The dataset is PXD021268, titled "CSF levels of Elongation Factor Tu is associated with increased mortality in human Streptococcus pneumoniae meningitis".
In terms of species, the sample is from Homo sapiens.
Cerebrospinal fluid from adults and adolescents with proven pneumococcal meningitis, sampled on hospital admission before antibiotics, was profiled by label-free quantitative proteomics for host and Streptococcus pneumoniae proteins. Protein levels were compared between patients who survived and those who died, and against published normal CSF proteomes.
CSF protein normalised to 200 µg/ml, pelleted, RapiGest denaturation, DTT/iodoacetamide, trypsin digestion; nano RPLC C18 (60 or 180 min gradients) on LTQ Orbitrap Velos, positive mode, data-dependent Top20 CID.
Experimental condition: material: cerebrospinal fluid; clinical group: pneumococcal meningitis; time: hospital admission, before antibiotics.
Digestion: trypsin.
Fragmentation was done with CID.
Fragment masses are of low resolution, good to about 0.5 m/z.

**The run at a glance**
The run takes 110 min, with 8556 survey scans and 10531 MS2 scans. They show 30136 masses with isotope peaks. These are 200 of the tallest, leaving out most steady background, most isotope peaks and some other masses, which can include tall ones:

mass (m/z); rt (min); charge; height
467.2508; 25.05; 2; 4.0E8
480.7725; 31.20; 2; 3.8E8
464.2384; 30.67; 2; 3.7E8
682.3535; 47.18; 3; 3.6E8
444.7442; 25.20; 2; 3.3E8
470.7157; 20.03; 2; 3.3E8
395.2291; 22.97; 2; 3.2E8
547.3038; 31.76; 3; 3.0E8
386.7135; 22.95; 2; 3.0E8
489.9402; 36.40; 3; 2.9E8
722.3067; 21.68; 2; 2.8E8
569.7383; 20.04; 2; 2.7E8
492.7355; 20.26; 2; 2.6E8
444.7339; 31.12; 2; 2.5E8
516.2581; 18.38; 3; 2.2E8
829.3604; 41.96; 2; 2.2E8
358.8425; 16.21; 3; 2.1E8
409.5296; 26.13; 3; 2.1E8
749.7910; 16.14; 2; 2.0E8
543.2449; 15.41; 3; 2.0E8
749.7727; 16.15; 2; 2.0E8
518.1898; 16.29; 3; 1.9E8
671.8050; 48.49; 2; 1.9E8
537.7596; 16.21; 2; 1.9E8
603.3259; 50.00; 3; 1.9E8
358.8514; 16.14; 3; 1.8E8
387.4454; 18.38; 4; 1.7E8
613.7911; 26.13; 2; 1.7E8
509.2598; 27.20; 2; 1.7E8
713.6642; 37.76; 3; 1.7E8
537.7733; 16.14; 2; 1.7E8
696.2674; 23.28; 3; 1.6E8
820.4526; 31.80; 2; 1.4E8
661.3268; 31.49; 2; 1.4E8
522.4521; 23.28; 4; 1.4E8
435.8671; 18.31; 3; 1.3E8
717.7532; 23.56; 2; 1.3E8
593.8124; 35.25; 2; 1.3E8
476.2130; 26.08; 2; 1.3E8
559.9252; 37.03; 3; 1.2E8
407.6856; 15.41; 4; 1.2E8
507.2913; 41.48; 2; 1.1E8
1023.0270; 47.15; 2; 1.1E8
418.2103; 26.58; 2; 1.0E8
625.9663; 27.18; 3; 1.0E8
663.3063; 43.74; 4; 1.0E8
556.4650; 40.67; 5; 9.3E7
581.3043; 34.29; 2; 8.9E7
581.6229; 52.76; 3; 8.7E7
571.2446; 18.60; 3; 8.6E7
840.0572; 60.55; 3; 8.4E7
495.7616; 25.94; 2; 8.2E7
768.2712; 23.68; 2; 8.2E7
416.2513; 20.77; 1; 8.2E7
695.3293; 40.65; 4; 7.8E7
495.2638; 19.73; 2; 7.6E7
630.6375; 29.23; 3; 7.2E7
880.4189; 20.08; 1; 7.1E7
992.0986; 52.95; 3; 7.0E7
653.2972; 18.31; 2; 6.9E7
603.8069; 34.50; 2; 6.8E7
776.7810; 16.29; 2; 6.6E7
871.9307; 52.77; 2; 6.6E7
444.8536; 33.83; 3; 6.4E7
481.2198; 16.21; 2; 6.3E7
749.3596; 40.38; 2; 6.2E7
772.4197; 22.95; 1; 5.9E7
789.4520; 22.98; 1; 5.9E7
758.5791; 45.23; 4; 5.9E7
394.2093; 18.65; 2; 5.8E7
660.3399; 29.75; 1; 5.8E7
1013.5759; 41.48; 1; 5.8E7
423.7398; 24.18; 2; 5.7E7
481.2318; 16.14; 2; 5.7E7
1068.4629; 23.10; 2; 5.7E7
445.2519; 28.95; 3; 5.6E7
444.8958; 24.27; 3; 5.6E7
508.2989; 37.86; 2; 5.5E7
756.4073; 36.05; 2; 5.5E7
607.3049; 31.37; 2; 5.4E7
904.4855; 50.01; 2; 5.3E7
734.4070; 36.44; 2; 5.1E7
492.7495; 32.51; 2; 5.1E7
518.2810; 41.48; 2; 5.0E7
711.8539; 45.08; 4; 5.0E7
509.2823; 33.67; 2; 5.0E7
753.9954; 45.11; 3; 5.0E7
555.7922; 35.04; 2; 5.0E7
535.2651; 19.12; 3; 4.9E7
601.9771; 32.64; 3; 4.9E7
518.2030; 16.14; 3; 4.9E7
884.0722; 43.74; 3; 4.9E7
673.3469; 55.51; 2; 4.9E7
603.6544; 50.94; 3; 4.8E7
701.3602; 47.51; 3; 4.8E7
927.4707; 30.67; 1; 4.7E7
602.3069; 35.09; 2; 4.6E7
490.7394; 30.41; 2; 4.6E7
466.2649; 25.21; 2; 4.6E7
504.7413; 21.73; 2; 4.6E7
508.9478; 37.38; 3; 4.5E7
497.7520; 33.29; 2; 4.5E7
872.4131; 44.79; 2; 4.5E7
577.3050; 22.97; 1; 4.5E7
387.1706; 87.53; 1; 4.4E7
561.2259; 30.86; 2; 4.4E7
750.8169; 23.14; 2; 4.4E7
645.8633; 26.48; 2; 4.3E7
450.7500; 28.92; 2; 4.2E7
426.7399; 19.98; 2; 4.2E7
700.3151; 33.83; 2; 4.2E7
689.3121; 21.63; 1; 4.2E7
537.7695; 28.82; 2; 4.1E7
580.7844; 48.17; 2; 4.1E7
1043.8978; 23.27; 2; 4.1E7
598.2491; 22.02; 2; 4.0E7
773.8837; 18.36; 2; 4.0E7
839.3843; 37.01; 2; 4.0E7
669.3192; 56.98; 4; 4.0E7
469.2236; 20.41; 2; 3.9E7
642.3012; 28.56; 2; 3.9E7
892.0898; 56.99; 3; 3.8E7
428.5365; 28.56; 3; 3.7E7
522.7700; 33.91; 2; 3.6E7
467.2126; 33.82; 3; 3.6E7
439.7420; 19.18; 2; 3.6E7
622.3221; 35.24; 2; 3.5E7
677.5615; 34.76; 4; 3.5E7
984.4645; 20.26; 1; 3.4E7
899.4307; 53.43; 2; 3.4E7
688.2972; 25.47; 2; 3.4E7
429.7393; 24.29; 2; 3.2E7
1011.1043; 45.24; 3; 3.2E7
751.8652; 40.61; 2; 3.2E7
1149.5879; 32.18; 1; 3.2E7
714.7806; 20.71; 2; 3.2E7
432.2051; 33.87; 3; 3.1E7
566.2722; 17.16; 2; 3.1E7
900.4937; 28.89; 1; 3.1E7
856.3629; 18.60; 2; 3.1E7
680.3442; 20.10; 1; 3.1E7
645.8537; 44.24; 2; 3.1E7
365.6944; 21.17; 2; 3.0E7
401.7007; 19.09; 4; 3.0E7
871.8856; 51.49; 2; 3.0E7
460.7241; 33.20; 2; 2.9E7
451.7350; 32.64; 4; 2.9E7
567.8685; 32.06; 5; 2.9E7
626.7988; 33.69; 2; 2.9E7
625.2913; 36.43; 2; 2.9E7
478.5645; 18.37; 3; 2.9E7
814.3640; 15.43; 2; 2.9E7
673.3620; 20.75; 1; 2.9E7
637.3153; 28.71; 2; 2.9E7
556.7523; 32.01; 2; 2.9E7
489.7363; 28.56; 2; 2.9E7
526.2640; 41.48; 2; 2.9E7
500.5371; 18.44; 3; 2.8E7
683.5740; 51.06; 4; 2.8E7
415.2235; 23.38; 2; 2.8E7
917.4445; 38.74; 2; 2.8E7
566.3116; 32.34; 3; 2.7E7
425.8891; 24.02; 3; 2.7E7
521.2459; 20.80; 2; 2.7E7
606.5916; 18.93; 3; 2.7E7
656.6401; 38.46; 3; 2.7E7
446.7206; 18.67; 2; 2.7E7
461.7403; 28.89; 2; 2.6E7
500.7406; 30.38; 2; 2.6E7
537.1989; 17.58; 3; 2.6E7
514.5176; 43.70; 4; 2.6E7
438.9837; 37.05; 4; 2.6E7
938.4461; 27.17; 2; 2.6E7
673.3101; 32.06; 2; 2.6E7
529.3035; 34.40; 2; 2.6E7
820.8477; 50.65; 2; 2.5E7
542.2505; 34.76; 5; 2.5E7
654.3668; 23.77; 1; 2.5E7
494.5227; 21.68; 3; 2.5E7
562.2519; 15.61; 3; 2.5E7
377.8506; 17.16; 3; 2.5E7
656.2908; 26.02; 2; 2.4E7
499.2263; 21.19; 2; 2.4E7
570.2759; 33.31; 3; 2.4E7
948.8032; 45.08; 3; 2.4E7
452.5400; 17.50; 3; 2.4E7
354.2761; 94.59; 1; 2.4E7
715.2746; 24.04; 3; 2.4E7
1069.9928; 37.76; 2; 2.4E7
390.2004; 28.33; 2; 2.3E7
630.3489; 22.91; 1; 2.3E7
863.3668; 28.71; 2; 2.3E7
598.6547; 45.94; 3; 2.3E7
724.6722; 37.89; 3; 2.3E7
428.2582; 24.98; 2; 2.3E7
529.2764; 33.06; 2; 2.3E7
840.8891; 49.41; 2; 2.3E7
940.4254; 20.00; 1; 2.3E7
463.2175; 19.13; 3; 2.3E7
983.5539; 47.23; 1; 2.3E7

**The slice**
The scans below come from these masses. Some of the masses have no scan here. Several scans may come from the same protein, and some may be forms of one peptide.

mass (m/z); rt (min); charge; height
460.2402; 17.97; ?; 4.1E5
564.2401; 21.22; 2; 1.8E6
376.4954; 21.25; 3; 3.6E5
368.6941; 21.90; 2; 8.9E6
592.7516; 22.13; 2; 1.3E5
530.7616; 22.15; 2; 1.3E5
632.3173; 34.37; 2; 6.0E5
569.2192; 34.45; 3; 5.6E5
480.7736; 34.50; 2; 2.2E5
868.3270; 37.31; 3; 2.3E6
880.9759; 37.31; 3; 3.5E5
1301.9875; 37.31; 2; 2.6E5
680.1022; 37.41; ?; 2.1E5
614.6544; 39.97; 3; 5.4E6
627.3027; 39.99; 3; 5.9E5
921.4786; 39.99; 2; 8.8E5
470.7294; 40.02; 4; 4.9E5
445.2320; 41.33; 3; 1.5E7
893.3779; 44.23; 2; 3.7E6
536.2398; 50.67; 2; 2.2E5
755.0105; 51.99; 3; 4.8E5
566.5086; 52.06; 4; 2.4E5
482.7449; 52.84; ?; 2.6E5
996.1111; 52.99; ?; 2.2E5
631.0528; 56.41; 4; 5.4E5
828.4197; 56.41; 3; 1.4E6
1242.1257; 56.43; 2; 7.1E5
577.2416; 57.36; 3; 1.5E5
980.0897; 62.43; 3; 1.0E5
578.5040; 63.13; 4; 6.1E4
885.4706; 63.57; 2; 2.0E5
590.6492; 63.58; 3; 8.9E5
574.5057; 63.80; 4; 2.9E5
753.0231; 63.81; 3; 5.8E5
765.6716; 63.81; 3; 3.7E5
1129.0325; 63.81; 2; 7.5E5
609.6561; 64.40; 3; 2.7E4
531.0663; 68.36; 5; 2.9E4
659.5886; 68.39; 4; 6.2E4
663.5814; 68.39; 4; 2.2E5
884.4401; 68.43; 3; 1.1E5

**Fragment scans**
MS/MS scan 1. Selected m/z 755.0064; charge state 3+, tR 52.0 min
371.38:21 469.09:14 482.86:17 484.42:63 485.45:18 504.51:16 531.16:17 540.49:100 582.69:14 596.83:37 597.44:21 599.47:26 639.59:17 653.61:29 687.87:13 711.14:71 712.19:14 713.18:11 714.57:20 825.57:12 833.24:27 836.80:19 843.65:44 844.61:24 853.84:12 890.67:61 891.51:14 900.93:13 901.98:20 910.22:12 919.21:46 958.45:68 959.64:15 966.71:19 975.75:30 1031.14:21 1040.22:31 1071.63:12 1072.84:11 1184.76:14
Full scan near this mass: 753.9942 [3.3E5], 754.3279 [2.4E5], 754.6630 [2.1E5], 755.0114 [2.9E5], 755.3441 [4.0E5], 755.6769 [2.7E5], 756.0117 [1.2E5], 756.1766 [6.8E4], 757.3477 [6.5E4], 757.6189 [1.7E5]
ID: ALEILQEEDLIDEDDIPVR with a calcium ion in place of two protons (+37.947 Da) (unlocalised)
How sure: probable
Could also be: n/a
Source protein: Complement C4-B (C4B, P0C0L5) (or a close relative)
Peak annotations:
y3	371.38
b8 2+	482.86
y4	484.42
y4 isotope	485.45
b5 or b9 2+	540.49
b10 2+	596.83
y5	599.47
b11 2+	653.61
b12 2+	711.14
y6	714.57
y7-H2O	825.57
b14 2+	833.24
y7	843.65
y7 isotope	844.61
b15 2+	890.67
y15-H2O 2+	910.22
y15 2+	919.21
y8	958.45
y8 isotope	959.64
y16-H2O 2+	966.71
y16 2+	975.75
y17-H2O 2+	1031.14
y17 2+	1040.22
y9	1071.63
y10	1184.76

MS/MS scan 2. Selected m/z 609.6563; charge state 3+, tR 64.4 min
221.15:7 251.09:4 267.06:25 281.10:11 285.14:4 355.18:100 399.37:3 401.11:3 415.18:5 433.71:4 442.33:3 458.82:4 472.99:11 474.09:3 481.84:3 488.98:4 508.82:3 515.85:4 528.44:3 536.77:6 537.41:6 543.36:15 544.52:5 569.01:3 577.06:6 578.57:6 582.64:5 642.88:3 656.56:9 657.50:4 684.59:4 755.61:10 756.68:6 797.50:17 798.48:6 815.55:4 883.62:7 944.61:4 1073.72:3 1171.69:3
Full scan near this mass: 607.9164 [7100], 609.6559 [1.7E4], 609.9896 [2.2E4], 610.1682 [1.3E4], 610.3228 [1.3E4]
ID: [Carbamidomethyl]-DFHINLFQVLPWLK
How sure: uncertain
Could also be: DFH[Carbamidomethyl]INLFQVLPWLK (outside chance); D[Carbamidomethyl]FHINLFQVLPWLK (outside chance)
Source protein: Complement factor B (CFB, P00751), if the peptide is right
Peak annotations (top candidate):
b6 2+	399.37
y7 2+	442.33
b7 2+	472.99
y8 2+	515.85
b8 2+	536.77
y4	543.36
y4 isotope	544.52
b10 2+	642.88
y5	656.56
y5 isotope	657.50
y6	755.61
y6 isotope	756.68
b6	797.50
b6 isotope	798.48
y7	883.62
b7	944.61
b9	1171.69

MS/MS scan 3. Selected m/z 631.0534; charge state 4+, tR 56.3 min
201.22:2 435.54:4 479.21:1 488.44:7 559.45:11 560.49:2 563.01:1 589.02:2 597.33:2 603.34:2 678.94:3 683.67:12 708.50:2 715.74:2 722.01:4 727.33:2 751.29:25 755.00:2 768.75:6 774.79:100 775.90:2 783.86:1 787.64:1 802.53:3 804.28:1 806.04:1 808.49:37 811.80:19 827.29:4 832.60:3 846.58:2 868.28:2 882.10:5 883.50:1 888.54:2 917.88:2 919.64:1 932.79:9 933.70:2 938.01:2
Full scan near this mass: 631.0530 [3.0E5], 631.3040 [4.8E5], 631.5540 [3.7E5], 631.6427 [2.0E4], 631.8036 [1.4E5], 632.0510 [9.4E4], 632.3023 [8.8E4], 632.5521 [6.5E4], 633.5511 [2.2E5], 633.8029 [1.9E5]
ID: VTASDPLDTLGSEGALSPGGVASLLR + a calcium ion in place of two protons (+37.947 Da) (site open)
How sure: uncertain
Could also be: n/a
Source protein: Complement C4-B (C4B, P0C0L5) (or a close relative), if the peptide is right
Peak annotations:
y9 2+	435.54
y4	488.44
y5	559.45
y5 isotope	560.49
y7	715.74
b16-H2O 2+	774.79
y17-H2O 2+	802.53
y17 2+	811.80
b17 2+	827.29
b20 2+	932.79

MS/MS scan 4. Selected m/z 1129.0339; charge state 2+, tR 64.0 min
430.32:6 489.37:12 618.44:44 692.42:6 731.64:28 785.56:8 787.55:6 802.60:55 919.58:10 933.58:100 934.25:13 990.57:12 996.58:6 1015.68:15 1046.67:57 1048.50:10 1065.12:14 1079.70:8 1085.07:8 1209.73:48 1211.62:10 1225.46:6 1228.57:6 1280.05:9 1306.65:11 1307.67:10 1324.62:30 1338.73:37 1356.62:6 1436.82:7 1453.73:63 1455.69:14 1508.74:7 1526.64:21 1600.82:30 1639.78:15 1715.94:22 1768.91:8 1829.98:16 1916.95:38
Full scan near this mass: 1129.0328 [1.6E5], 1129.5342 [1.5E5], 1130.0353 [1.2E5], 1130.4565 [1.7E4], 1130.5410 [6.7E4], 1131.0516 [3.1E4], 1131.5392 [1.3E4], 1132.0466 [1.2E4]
ID: VQLSNDFDEYIMAIEQTIK
How sure: secure
Could also be: n/a
Source protein: Complement C3 (C3, P01024)
Peak annotations:
y4	489.37
y5	618.44
y6	731.64
y7-NH3	785.56
b7-NH3	787.55
y7	802.60
b8	919.58
y8	933.58
y17 2+	1015.68
y9	1046.67
b9	1048.50
y18 2+	1079.70
y10	1209.73
b10	1211.62
b11-H2O	1306.65
b11	1324.62
y11	1338.73
y12-NH3	1436.82
y12	1453.73
b12	1455.69
b13-H2O	1508.74
b13	1526.64
y13	1600.82
b14	1639.78
y14	1715.94
b15	1768.91
y15	1829.98
y16	1916.95

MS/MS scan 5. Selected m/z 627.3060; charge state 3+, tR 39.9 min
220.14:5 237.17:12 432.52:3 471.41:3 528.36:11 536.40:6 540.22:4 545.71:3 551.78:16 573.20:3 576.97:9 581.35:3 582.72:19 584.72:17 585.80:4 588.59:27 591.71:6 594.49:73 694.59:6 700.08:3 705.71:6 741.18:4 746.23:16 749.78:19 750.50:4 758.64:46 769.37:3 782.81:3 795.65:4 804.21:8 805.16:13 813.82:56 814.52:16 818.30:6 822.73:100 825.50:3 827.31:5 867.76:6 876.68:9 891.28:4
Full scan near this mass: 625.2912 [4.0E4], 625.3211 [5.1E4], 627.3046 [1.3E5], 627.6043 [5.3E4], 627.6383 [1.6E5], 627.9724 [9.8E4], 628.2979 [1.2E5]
ID: VHQYFNVELIQPGAVK with a potassium ion in place of a proton (+37.956 Da) (unlocalised)
How sure: probable
Could also be: n/a
Source protein: Complement C3 (C3, P01024)
Peak annotations:
b2	237.17
y5	471.41
b8 2+ or b4	528.36
y6-H2O	581.35
b9 2+	584.72
y15 3+ or y11-H2O 2+	594.49
y13-H2O 2+ or y13-NH3 2+	749.78
y13 2+	758.64
y14 2+	822.73
y8	825.50
y15 2+	891.28

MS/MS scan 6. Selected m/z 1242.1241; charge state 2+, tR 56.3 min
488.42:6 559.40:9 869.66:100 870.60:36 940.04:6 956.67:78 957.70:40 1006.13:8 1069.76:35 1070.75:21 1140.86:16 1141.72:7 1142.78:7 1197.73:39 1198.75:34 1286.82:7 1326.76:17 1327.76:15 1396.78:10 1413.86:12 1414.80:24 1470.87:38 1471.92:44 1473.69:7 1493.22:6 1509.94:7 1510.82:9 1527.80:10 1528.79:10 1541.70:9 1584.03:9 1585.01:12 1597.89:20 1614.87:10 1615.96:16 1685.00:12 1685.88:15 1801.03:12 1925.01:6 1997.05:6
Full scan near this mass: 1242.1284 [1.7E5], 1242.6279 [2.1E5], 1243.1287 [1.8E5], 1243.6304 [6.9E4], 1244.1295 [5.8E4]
ID: VTASDPLDTLGSEGALSPGGVASLLR
How sure: secure
Could also be: n/a
Source protein: Complement C4-B (C4B, P0C0L5) (or a close relative)
Peak annotations:
y4	488.42
y5	559.40
y9	869.66
y9 isotope	870.60
y10	956.67
y10 isotope	957.70
y11	1069.76
y12	1140.86
y12 isotope	1141.72
y13	1197.73
y13 isotope	1198.75
b13	1286.82
y14	1326.76
y14 isotope	1327.76
b15-H2O or y15-NH3	1396.78
y15	1413.86
b15	1414.80
y16	1470.87
b16-H2O	1509.94
b16-NH3	1510.82
b16	1527.80
b16 isotope	1528.79
y17	1584.03
b17	1614.87
y18	1685.00
y18 isotope	1685.88
b21	1925.01

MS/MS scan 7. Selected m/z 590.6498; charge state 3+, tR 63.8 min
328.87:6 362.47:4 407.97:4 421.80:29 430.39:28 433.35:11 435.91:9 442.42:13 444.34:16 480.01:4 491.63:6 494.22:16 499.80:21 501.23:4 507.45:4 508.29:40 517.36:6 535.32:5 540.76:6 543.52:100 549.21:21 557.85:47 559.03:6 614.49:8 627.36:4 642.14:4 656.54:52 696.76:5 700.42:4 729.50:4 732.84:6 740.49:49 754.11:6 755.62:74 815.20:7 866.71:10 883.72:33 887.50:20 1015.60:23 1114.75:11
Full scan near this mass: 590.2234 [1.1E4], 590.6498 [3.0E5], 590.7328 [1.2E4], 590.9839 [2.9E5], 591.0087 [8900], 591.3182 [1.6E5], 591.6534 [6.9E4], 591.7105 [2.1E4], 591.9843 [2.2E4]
ID: DFHINLFQVLPWLK
How sure: secure
Could also be: n/a
Source protein: Complement factor B (CFB, P00751)
Peak annotations:
y5 2+	328.87
y7 2+	442.42
b7 2+	444.34
b8 2+	508.29
y4	543.52
b9-H2O 2+ or b9-NH3 2+	549.21
b9 2+	557.85
b10 2+	614.49
b5	627.36
y5	656.54
b6	740.49
y6	755.62
y7-NH3	866.71
y7	883.72
b7	887.50
b8	1015.60
b9	1114.75

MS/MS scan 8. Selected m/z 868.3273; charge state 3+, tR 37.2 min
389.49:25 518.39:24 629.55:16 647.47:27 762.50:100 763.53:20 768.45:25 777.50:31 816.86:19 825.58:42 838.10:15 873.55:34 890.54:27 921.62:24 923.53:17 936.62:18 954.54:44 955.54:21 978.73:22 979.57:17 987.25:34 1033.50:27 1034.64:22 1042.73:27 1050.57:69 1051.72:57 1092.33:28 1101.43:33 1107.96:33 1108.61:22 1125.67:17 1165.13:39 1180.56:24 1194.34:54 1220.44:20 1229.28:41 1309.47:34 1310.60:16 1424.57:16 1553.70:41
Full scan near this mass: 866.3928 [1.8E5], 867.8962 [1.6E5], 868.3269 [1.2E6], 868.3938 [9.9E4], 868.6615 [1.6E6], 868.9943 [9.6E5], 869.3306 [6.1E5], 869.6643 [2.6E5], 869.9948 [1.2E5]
ID: DTWVEHWPEEDEC[Carbamidomethyl]QDEENQK
How sure: secure
Could also be: n/a
Source protein: Complement C3 (C3, P01024)
Peak annotations:
y3	389.49
y4	518.39
y5	647.47
y6	762.50
y6 isotope	763.53
b6	768.45
y13 2+	825.58
y7	890.54
b14 2+	921.62
b7-H2O	936.62
b7	954.54
b7 isotope	955.54
y15 2+	987.25
y8-NH3 or b8-H2O	1033.50
y16-H2O 2+	1042.73
y8	1050.57
y17 2+	1101.43
b17 2+	1107.96
b18 2+	1165.13
b9	1180.56
y18 2+	1194.34
b19-H2O 2+ or b19-NH3 2+	1220.44
b19 2+	1229.28
b11	1424.57
b12	1553.70

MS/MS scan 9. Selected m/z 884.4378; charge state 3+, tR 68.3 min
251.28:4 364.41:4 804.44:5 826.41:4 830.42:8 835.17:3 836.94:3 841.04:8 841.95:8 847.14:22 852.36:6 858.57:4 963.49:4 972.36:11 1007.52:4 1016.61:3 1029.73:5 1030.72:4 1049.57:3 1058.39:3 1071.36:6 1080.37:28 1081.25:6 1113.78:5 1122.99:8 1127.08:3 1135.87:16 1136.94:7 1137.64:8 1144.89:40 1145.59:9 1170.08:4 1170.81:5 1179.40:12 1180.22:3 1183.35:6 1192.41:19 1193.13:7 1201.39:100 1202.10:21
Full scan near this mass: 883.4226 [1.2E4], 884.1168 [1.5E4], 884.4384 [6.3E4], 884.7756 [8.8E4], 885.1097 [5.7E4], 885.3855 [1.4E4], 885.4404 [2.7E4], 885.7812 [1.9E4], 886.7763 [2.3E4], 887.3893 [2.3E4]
ID: LHLETDSLALVALGALDTALYAAGSK plus a calcium ion in place of two protons (+37.947 Da), site not determined
How sure: outside chance
Could also be: n/a
Source protein: Complement C4-B (C4B, P0C0L5) (or a close relative), if the peptide is right
Peak annotations:
b2	251.28
b3	364.41
y25 3+	847.14
y20 2+ or b19 2+	972.36
y21 2+	1029.73
y22 2+	1080.37
y23-H2O 2+ or y23-NH3 2+	1135.87
y23 2+	1144.89
b22 2+	1145.59
y24-H2O 2+ or b11	1192.41
y24 2+	1201.39

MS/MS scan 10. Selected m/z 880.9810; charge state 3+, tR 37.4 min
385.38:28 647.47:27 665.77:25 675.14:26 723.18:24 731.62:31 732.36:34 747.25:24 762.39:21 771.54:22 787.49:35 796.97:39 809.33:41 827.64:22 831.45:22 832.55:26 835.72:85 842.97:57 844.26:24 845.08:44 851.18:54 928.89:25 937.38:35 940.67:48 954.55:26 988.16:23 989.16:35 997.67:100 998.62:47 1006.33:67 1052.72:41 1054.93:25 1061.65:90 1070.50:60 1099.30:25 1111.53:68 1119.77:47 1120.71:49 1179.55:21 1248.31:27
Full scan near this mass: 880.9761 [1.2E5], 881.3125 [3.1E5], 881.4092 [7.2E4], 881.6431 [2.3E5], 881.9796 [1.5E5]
ID: DTWVEHWPEEDEC[Carbamidomethyl]QDEENQK with a potassium ion in place of a proton (+37.956 Da); the site is not settled
How sure: uncertain
Could also be: n/a
Source protein: Complement C3 (C3, P01024), if the peptide is right
Peak annotations:
y5	647.47
y11 2+ or b11 2+	731.62
y17 3+	747.25
y6	762.39
y18 3+	809.33
y19 3+	842.97
y13 2+	844.26
y14 2+	937.38
b14 2+	940.67
b7	954.55
b15 2+	997.67
y15 2+	1006.33
y16 2+	1070.50
y17 2+	1119.77
y9	1179.55
b19 2+	1248.31

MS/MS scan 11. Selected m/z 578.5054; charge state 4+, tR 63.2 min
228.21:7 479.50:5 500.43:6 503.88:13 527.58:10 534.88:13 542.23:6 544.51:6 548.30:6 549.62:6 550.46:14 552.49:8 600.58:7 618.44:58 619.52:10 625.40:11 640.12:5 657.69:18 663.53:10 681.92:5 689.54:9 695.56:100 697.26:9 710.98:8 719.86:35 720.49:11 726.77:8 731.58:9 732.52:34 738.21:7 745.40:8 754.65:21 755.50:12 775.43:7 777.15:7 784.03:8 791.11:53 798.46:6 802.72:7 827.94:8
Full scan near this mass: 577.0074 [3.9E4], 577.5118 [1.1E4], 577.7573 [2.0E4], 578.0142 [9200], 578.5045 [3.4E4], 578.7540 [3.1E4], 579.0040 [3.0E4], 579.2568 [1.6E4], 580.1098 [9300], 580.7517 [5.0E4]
ID: VQLSNDFDEYIM[Oxidation]AIEQTIK, carrying a calcium ion in place of two protons (+37.947 Da) at an undetermined site
How sure: uncertain
Could also be: n/a
Source protein: Complement C3 (C3, P01024), if the peptide is right
Peak annotations:
b2	228.21
b9-H2O 2+	534.88
b5	542.23
y5-H2O	600.58
y5	618.44
y5 isotope	619.52
b10 2+	625.40
b11 2+	681.92
y11 2+	697.26
y6	731.58
y12 2+	754.65
b13 2+	791.11
y7	802.72
y13 2+	827.94

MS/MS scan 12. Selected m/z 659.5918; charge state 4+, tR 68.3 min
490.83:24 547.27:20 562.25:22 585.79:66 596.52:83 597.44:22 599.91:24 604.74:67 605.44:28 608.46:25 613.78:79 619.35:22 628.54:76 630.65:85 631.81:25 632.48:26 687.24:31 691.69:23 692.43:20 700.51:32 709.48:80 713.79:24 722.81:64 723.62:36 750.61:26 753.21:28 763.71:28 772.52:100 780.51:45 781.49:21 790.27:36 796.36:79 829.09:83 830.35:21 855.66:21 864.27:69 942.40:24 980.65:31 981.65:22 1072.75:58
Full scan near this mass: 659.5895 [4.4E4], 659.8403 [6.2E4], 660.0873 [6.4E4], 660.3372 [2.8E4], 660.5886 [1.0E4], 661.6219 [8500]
ID: LHLETDSLALVALGALDTALYAAGSK + a sodium ion in place of a proton (+21.982 Da) (site open)
How sure: uncertain
Could also be: n/a
Source protein: Complement C4-B (C4B, P0C0L5) (or a close relative), if the peptide is right
Peak annotations:
b9 2+	490.83
y6	596.52
y6 isotope	597.44
y13 2+	630.65
b12 2+	632.48
y14 2+	687.24
y7-NH3 or b6-NH3	692.43
y7 or b6	709.48
y15 2+	722.81
b15 2+	753.21
y8	780.51
y8 isotope	781.49
b7	796.36
y18 2+	864.27
b9	980.65
b9 isotope	981.65

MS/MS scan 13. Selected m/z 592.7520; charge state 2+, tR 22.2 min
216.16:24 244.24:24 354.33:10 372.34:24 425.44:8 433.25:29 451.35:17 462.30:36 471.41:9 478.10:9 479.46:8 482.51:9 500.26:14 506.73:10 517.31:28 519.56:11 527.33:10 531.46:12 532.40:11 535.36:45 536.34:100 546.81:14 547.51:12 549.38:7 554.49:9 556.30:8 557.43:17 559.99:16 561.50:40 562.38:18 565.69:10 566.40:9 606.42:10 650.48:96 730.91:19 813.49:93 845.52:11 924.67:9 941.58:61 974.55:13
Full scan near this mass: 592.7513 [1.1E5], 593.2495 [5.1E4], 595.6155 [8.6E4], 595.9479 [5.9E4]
ID: [Carbamidomethyl]-DAQYAPGYDK
How sure: uncertain
Could also be: D[Carbamidomethyl]AQYAPGYDK (outside chance)
Source protein: Complement factor B (CFB, P00751)
Peak annotations (top candidate):
a2	216.16
b2	244.24
b3-H2O	354.33
b3	372.34
y3	425.44
y8 2+	471.41
b4-H2O	517.31
b4	535.36
b5	606.42
y6	650.48
y7	813.49
y8	941.58

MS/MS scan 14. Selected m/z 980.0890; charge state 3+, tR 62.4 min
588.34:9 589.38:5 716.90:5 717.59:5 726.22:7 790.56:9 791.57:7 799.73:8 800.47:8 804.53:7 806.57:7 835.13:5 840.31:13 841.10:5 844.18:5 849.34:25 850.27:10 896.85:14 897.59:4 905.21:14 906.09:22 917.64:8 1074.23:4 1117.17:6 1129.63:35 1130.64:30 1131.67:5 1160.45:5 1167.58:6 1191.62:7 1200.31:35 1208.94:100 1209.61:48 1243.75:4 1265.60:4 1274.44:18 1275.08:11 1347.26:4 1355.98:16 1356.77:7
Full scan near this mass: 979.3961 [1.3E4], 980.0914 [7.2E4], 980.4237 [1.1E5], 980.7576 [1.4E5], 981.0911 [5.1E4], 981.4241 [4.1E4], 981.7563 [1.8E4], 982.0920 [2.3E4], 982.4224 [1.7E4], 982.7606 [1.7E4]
ID: EVYMPSSIFQDDFVIPDISEPGTWK with a calcium ion in place of two protons (+37.947 Da); the site is not settled
How sure: uncertain
Could also be: n/a
Source protein: Complement C4-B (C4B, P0C0L5) (or a close relative), if the peptide is right
Peak annotations:
y5	588.34
b12-H2O 2+	716.90
y6	717.59
b13-H2O 2+	790.56
y7	804.53
b14 2+	849.34
y8	917.64
y10	1129.63
y10 isotope	1130.64
y20 2+	1160.45
y21 2+	1208.94
y22 2+	1274.44
y23 2+	1355.98

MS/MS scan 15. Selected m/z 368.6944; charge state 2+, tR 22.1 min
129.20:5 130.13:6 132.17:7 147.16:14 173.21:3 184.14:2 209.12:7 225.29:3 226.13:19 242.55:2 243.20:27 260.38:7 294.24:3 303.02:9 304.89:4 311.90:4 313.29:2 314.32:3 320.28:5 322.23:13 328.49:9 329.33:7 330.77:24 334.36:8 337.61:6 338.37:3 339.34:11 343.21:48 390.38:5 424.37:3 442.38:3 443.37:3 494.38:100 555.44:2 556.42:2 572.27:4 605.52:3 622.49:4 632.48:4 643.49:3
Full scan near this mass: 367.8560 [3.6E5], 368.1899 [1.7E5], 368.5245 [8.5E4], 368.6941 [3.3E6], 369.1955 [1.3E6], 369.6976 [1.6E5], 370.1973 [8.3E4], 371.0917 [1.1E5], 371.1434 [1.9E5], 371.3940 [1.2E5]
ID: KGGSFQL
How sure: favoured
Could also be: n/a
Source protein: Lactotransferrin (LTF, P02788), if the peptide is right
Peak annotations:
y1	132.17
b3-H2O	225.29
b3-NH3	226.13
b3	243.20
y2	260.38
b4-NH3	313.29
y4	494.38
b6	605.52

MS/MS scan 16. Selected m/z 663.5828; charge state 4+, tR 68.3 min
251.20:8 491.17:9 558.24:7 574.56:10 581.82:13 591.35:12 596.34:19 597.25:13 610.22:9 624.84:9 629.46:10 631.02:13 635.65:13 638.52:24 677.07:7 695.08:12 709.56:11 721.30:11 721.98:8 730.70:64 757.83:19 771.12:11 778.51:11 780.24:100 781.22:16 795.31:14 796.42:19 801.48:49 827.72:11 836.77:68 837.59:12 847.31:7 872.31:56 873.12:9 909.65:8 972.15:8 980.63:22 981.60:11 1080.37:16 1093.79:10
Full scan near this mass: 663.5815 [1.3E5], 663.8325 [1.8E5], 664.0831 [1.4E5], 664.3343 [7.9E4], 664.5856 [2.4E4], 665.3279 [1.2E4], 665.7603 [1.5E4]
ID: LHLETDSLALVALGALDTALYAAGSK plus a potassium ion in place of a proton (+37.956 Da), site not determined
How sure: probable
Could also be: n/a
Source protein: Complement C4-B (C4B, P0C0L5) (or a close relative)
Peak annotations:
b2	251.20
b9 2+	491.17
y11 2+	574.56
y6	596.34
y13-H2O 2+	629.46
y13 2+	638.52
y14 2+	695.08
y7 or b6	709.56
y15 2+	730.70
y16-H2O 2+	771.12
b7-H2O	778.51
y16 2+	780.24
b7	796.42
y17-H2O 2+	827.72
y17 2+	836.77
y18 2+	872.31
b8	909.65
y20 2+ or b19 2+	972.15
b9	980.63
b9 isotope	981.60
y22 2+	1080.37
b10	1093.79

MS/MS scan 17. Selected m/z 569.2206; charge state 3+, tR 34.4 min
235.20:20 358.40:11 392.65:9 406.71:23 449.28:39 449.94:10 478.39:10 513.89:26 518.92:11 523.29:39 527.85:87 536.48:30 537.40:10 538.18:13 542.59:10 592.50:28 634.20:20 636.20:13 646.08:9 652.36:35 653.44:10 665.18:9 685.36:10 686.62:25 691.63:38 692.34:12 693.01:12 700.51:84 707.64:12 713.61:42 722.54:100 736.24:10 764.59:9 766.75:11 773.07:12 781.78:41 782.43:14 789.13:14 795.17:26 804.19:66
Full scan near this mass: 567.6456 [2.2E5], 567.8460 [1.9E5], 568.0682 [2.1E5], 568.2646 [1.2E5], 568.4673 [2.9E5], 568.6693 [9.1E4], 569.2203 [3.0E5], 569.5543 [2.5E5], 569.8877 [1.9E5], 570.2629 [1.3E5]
ID: VYAYYNLEESC[Carbamidomethyl]TR with a calcium ion in place of two protons (+37.947 Da); the site is not settled
How sure: uncertain
Could also be: n/a
Source protein: Complement C3 (C3, P01024), if the peptide is right
Peak annotations:
a2	235.20
b8-H2O 2+	518.92
y4	523.29
b8 2+	527.85
b9 2+	592.50
y5-H2O	634.20
y5	652.36
y5 isotope	653.44
y10 2+	686.62
y11 2+	722.54
b12 2+	766.75
y12 2+	804.19

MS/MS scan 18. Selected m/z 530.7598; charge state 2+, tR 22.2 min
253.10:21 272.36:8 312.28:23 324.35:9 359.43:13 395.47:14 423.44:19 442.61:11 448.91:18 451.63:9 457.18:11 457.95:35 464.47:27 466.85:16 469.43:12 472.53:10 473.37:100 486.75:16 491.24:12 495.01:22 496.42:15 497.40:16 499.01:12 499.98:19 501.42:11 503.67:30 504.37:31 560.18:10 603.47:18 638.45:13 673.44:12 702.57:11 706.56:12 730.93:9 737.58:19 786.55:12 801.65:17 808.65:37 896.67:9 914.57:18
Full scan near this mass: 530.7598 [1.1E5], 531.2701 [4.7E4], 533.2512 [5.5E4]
ID: DHAVDLIQK, carrying a sodium ion in place of a proton (+21.982 Da) at an undetermined site
How sure: probable
Could also be: n/a
Source protein: Complement C4-B (C4B, P0C0L5) (or a close relative)
Peak annotations:
b2	253.10
b3	324.35
b4	423.44
b8 2+	457.95
y8 2+	473.37
y4	501.42
b5	560.18
y5	638.45
b6	673.44
y6	737.58
b7	786.55
y7	808.65
b8-H2O	896.67
b8	914.57

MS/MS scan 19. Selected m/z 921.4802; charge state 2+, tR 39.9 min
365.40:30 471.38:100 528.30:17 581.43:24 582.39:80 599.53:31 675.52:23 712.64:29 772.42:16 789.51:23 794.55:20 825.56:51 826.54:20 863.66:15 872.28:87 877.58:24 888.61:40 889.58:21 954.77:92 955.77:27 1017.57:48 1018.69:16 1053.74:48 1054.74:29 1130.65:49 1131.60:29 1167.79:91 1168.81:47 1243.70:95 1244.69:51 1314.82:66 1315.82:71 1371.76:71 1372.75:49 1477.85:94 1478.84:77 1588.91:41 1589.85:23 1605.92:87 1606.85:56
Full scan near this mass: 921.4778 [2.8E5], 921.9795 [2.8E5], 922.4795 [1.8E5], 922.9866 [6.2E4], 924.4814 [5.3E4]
Relative to scan 5, this peptide measures about 37.95 Da lighter. Recurring here: that scan's y5 and y8. Shifted by that mass, divided by the ion's charge: that scan's y15 2+ to 872.28.
ID: VHQYFNVELIQPGAVK
How sure: secure
Could also be: n/a
Source protein: Complement C3 (C3, P01024)
Peak annotations:
b3	365.40
y5	471.38
b4	528.30
y6-H2O	581.43
y6-NH3	582.39
y6	599.53
b5	675.52
y7	712.64
b6-NH3	772.42
b6	789.51
y14-H2O 2+	794.55
y8	825.56
y8 isotope	826.54
y15 2+	872.28
b7	888.61
b7 isotope	889.58
y9	954.77
y9 isotope	955.77
b8	1017.57
b8 isotope	1018.69
y10	1053.74
y10 isotope	1054.74
b9	1130.65
b9 isotope	1131.60
y11	1167.79
y11 isotope	1168.81
b10	1243.70
b10 isotope	1244.69
y12	1314.82
b11	1371.76
b11 isotope	1372.75
y13	1477.85
y13 isotope	1478.84
y14	1605.92
y14 isotope	1606.85

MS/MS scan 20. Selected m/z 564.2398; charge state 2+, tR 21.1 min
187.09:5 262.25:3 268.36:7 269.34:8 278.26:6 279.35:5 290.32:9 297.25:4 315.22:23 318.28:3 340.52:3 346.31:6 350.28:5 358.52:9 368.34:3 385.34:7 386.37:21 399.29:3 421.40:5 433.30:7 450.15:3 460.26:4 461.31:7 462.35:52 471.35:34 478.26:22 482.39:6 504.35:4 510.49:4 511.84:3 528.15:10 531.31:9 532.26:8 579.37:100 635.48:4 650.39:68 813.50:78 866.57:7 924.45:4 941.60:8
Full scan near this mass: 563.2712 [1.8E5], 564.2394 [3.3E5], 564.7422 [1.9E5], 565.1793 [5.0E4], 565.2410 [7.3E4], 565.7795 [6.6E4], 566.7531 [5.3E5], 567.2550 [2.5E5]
ID: DAQYAPGYDK
How sure: secure
Could also be: n/a
Source protein: Complement factor B (CFB, P00751)
Peak annotations:
b2	187.09
y2	262.25
y5 2+	290.32
b3-H2O	297.25
b3	315.22
b4-H2O	460.26
b4-NH3	461.31
y8-H2O 2+	462.35
y8 2+	471.35
b4	478.26
y4	482.39
b5-H2O	531.31
y5	579.37
y6	650.39
y7	813.50
b8	866.57
y8-NH3	924.45
y8	941.60

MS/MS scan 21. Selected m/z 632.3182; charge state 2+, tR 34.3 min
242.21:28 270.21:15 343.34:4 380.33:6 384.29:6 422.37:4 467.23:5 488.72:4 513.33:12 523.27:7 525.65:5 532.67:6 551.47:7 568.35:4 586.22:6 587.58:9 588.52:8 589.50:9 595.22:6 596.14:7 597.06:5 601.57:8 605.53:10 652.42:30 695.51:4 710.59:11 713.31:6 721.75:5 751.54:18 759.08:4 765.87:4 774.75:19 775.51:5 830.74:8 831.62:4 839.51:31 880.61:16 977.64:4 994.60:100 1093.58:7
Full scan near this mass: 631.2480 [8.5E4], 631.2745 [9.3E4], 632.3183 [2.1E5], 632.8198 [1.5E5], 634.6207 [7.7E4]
ID: [Carbamidomethyl]-IAELQTEFQK
How sure: favoured
Could also be: n/a
Source protein: General transcription factor II-I repeat domain-containing protein 2A (GTF2IRD2, Q86UP8), if the peptide is right
Peak annotations:
b2	242.21
a3	343.34
y3	422.37
y4	551.47
y5	652.42
b6-H2O	695.51
b6	713.31
y9	1093.58

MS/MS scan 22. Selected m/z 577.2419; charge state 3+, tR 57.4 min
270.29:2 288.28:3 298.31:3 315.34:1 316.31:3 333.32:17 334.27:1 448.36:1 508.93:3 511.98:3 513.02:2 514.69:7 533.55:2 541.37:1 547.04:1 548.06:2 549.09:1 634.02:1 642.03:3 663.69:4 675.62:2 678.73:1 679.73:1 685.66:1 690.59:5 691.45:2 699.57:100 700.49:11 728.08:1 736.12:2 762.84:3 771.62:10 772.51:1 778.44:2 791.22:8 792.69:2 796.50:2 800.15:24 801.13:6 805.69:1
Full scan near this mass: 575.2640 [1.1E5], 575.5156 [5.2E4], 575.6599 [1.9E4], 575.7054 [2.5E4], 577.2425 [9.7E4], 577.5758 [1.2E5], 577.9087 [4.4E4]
ID: no confident match

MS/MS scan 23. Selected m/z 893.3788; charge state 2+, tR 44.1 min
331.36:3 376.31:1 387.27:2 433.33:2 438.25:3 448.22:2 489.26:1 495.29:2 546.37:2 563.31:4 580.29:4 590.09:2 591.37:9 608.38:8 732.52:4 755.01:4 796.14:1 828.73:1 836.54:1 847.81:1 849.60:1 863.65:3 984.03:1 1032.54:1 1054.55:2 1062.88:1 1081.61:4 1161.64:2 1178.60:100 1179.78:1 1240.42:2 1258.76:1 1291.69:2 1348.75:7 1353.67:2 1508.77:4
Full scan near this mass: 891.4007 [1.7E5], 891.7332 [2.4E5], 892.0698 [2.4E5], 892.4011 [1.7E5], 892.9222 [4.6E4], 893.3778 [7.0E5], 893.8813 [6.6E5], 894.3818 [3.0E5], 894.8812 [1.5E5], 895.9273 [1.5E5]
ID: NYC[Carbamidomethyl]GLPGEYWLGNDK
How sure: secure
Could also be: n/a
Source protein: Fibrinogen beta chain (FGB, P02675)
Peak annotations:
y3	376.31
y4	433.33
b3	438.25
b4	495.29
y5	546.37
a5	580.29
b5-NH3	591.37
b5	608.38
y6	732.52
y13 2+	755.01
b9	1054.55
y9	1081.61
y10	1178.60
y10 isotope	1179.78
y12	1348.75
b11	1353.67
y13	1508.77

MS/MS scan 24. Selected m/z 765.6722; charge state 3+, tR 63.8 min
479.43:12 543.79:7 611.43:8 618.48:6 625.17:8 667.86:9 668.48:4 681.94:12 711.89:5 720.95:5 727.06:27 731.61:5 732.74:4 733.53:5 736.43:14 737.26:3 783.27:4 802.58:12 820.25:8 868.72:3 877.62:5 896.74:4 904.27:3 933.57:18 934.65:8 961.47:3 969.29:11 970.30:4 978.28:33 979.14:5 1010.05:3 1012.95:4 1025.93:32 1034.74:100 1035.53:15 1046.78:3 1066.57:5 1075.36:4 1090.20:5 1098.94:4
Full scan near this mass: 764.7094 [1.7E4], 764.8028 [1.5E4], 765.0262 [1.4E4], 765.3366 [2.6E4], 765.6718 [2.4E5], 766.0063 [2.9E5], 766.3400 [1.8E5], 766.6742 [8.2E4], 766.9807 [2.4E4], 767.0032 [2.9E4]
Against scan 4, this peptide measures about 37.94 Da heavier. Shared peaks include that scan's y5, y6, y7, y8 and y9. Shifted by that mass, divided by the ion's charge: scan 4's y17 2+ to 1034.74.
ID: VQLSNDFDEYIMAIEQTIK plus a calcium ion in place of two protons (+37.947 Da), site not determined
How sure: probable
Could also be: n/a
Source protein: Complement C3 (C3, P01024)
Peak annotations:
b9 2+	543.79
y5	618.48
b10 2+	625.17
b11 2+	681.94
y6	731.61
y7	802.58
y13 2+	820.25
y14 2+	877.62
y8	933.57
y16-H2O 2+	969.29
y16 2+	978.28
y17-H2O 2+ or y17-NH3 2+	1025.93
y17 2+	1034.74
y9	1046.78

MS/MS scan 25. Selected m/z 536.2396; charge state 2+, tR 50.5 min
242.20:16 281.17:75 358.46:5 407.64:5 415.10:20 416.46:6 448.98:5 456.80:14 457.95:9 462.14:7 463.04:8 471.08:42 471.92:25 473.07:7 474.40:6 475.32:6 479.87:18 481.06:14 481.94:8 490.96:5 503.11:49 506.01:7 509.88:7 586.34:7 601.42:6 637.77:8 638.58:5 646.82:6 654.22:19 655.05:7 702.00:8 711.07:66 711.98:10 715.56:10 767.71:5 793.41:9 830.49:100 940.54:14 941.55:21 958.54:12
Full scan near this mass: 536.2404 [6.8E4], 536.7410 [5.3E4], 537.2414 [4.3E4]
ID: no peptide assigned

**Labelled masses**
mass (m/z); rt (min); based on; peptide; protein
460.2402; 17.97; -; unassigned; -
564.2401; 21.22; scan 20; DAQYAPGYDK; CFB
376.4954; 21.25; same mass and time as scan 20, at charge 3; DAQYAPGYDK; CFB
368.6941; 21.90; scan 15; KGGSFQL (uncertain); LTF, if the peptide is right
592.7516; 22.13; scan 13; [Carbamidomethyl]-DAQYAPGYDK (site uncertain); CFB
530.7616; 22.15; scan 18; DHAVDLIQK and a sodium ion in place of a proton (+21.982 Da), position not fixed by the fragments; C4B (or a close relative)
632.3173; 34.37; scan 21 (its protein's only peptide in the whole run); [Carbamidomethyl]-IAELQTEFQK (uncertain); GTF2IRD2, if the peptide is right (rests on one peptide)
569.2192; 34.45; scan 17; VYAYYNLEESC[Carbamidomethyl]TR with a calcium ion in place of two protons (+37.947 Da); the site is not settled (only a guess); C3, if the peptide is right
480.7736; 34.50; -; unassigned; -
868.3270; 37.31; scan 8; DTWVEHWPEEDEC[Carbamidomethyl]QDEENQK; C3
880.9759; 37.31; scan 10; DTWVEHWPEEDEC[Carbamidomethyl]QDEENQK plus a potassium ion in place of a proton (+37.956 Da), site not determined (only a guess); C3, if the peptide is right
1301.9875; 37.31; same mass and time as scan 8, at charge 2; DTWVEHWPEEDEC[Carbamidomethyl]QDEENQK; C3
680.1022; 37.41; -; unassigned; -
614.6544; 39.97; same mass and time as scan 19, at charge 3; VHQYFNVELIQPGAVK; C3
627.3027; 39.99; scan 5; VHQYFNVELIQPGAVK plus a potassium ion in place of a proton (+37.956 Da), site not determined; C3
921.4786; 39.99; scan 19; VHQYFNVELIQPGAVK; C3
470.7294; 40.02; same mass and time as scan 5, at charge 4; VHQYFNVELIQPGAVK with a potassium ion in place of a proton (+37.956 Da) (unlocalised); C3
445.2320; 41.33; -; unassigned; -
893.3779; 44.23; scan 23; NYC[Carbamidomethyl]GLPGEYWLGNDK; FGB
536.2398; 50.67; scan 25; unassigned; -
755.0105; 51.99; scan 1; ALEILQEEDLIDEDDIPVR + a calcium ion in place of two protons (+37.947 Da) (site open); C4B (or a close relative)
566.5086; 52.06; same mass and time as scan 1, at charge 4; ALEILQEEDLIDEDDIPVR with a calcium ion in place of two protons (+37.947 Da); the site is not settled; C4B (or a close relative)
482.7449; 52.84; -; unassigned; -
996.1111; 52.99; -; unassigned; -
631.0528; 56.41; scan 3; VTASDPLDTLGSEGALSPGGVASLLR plus a calcium ion in place of two protons (+37.947 Da), site not determined (only a guess); C4B (or a close relative), if the peptide is right
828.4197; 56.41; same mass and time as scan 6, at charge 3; VTASDPLDTLGSEGALSPGGVASLLR; C4B (or a close relative)
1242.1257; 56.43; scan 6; VTASDPLDTLGSEGALSPGGVASLLR; C4B (or a close relative)
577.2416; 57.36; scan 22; unassigned; -
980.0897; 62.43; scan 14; EVYMPSSIFQDDFVIPDISEPGTWK + a calcium ion in place of two protons (+37.947 Da) (site open) (only a guess); C4B (or a close relative), if the peptide is right
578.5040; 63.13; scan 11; VQLSNDFDEYIM[Oxidation]AIEQTIK plus a calcium ion in place of two protons (+37.947 Da), site not determined (only a guess); C3, if the peptide is right
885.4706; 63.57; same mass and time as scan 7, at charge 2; DFHINLFQVLPWLK; CFB
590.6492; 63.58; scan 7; DFHINLFQVLPWLK; CFB
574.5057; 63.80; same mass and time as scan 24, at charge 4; VQLSNDFDEYIMAIEQTIK + a calcium ion in place of two protons (+37.947 Da) (site open); C3
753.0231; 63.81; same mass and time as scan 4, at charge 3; VQLSNDFDEYIMAIEQTIK; C3
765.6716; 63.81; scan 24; VQLSNDFDEYIMAIEQTIK + a calcium ion in place of two protons (+37.947 Da) (site open); C3
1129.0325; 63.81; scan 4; VQLSNDFDEYIMAIEQTIK; C3
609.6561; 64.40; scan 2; [Carbamidomethyl]-DFHINLFQVLPWLK (only a guess); CFB, if the peptide is right
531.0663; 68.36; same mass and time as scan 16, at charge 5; LHLETDSLALVALGALDTALYAAGSK with a potassium ion in place of a proton (+37.956 Da) (unlocalised); C4B (or a close relative)
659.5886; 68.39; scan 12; LHLETDSLALVALGALDTALYAAGSK, carrying a sodium ion in place of a proton (+21.982 Da) at an undetermined site (only a guess); C4B (or a close relative), if the peptide is right
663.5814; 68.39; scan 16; LHLETDSLALVALGALDTALYAAGSK and a potassium ion in place of a proton (+37.956 Da), position not fixed by the fragments; C4B (or a close relative)
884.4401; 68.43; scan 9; LHLETDSLALVALGALDTALYAAGSK + a calcium ion in place of two protons (+37.947 Da) (site open) (only a guess); C4B (or a close relative), if the peptide is right

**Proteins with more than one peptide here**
- Scans 1, 6, 16 and 18: 4 peptides of Complement C4-B (C4B, P0C0L5). These scans cover residues 589-614, 757-775, 980-1005 and 1043-1051 of its 1744 residues. Each could also come from a close relative. Scans 3, 9, 12 and 14 may belong here too.
- Scans 4, 5, 8, 19 and 24: 3 peptides of Complement C3 (C3, P01024). These scans cover residues 1463-1478, 1552-1570 and 1625-1644 of its 1663 residues. Scans 10, 11 and 17 may belong here too.
- Scans 7, 13 and 20: 2 peptides of Complement factor B (CFB, P00751). These scans cover residues 659-668 and 740-753 of its 764 residues. Scan 2 may belong here too.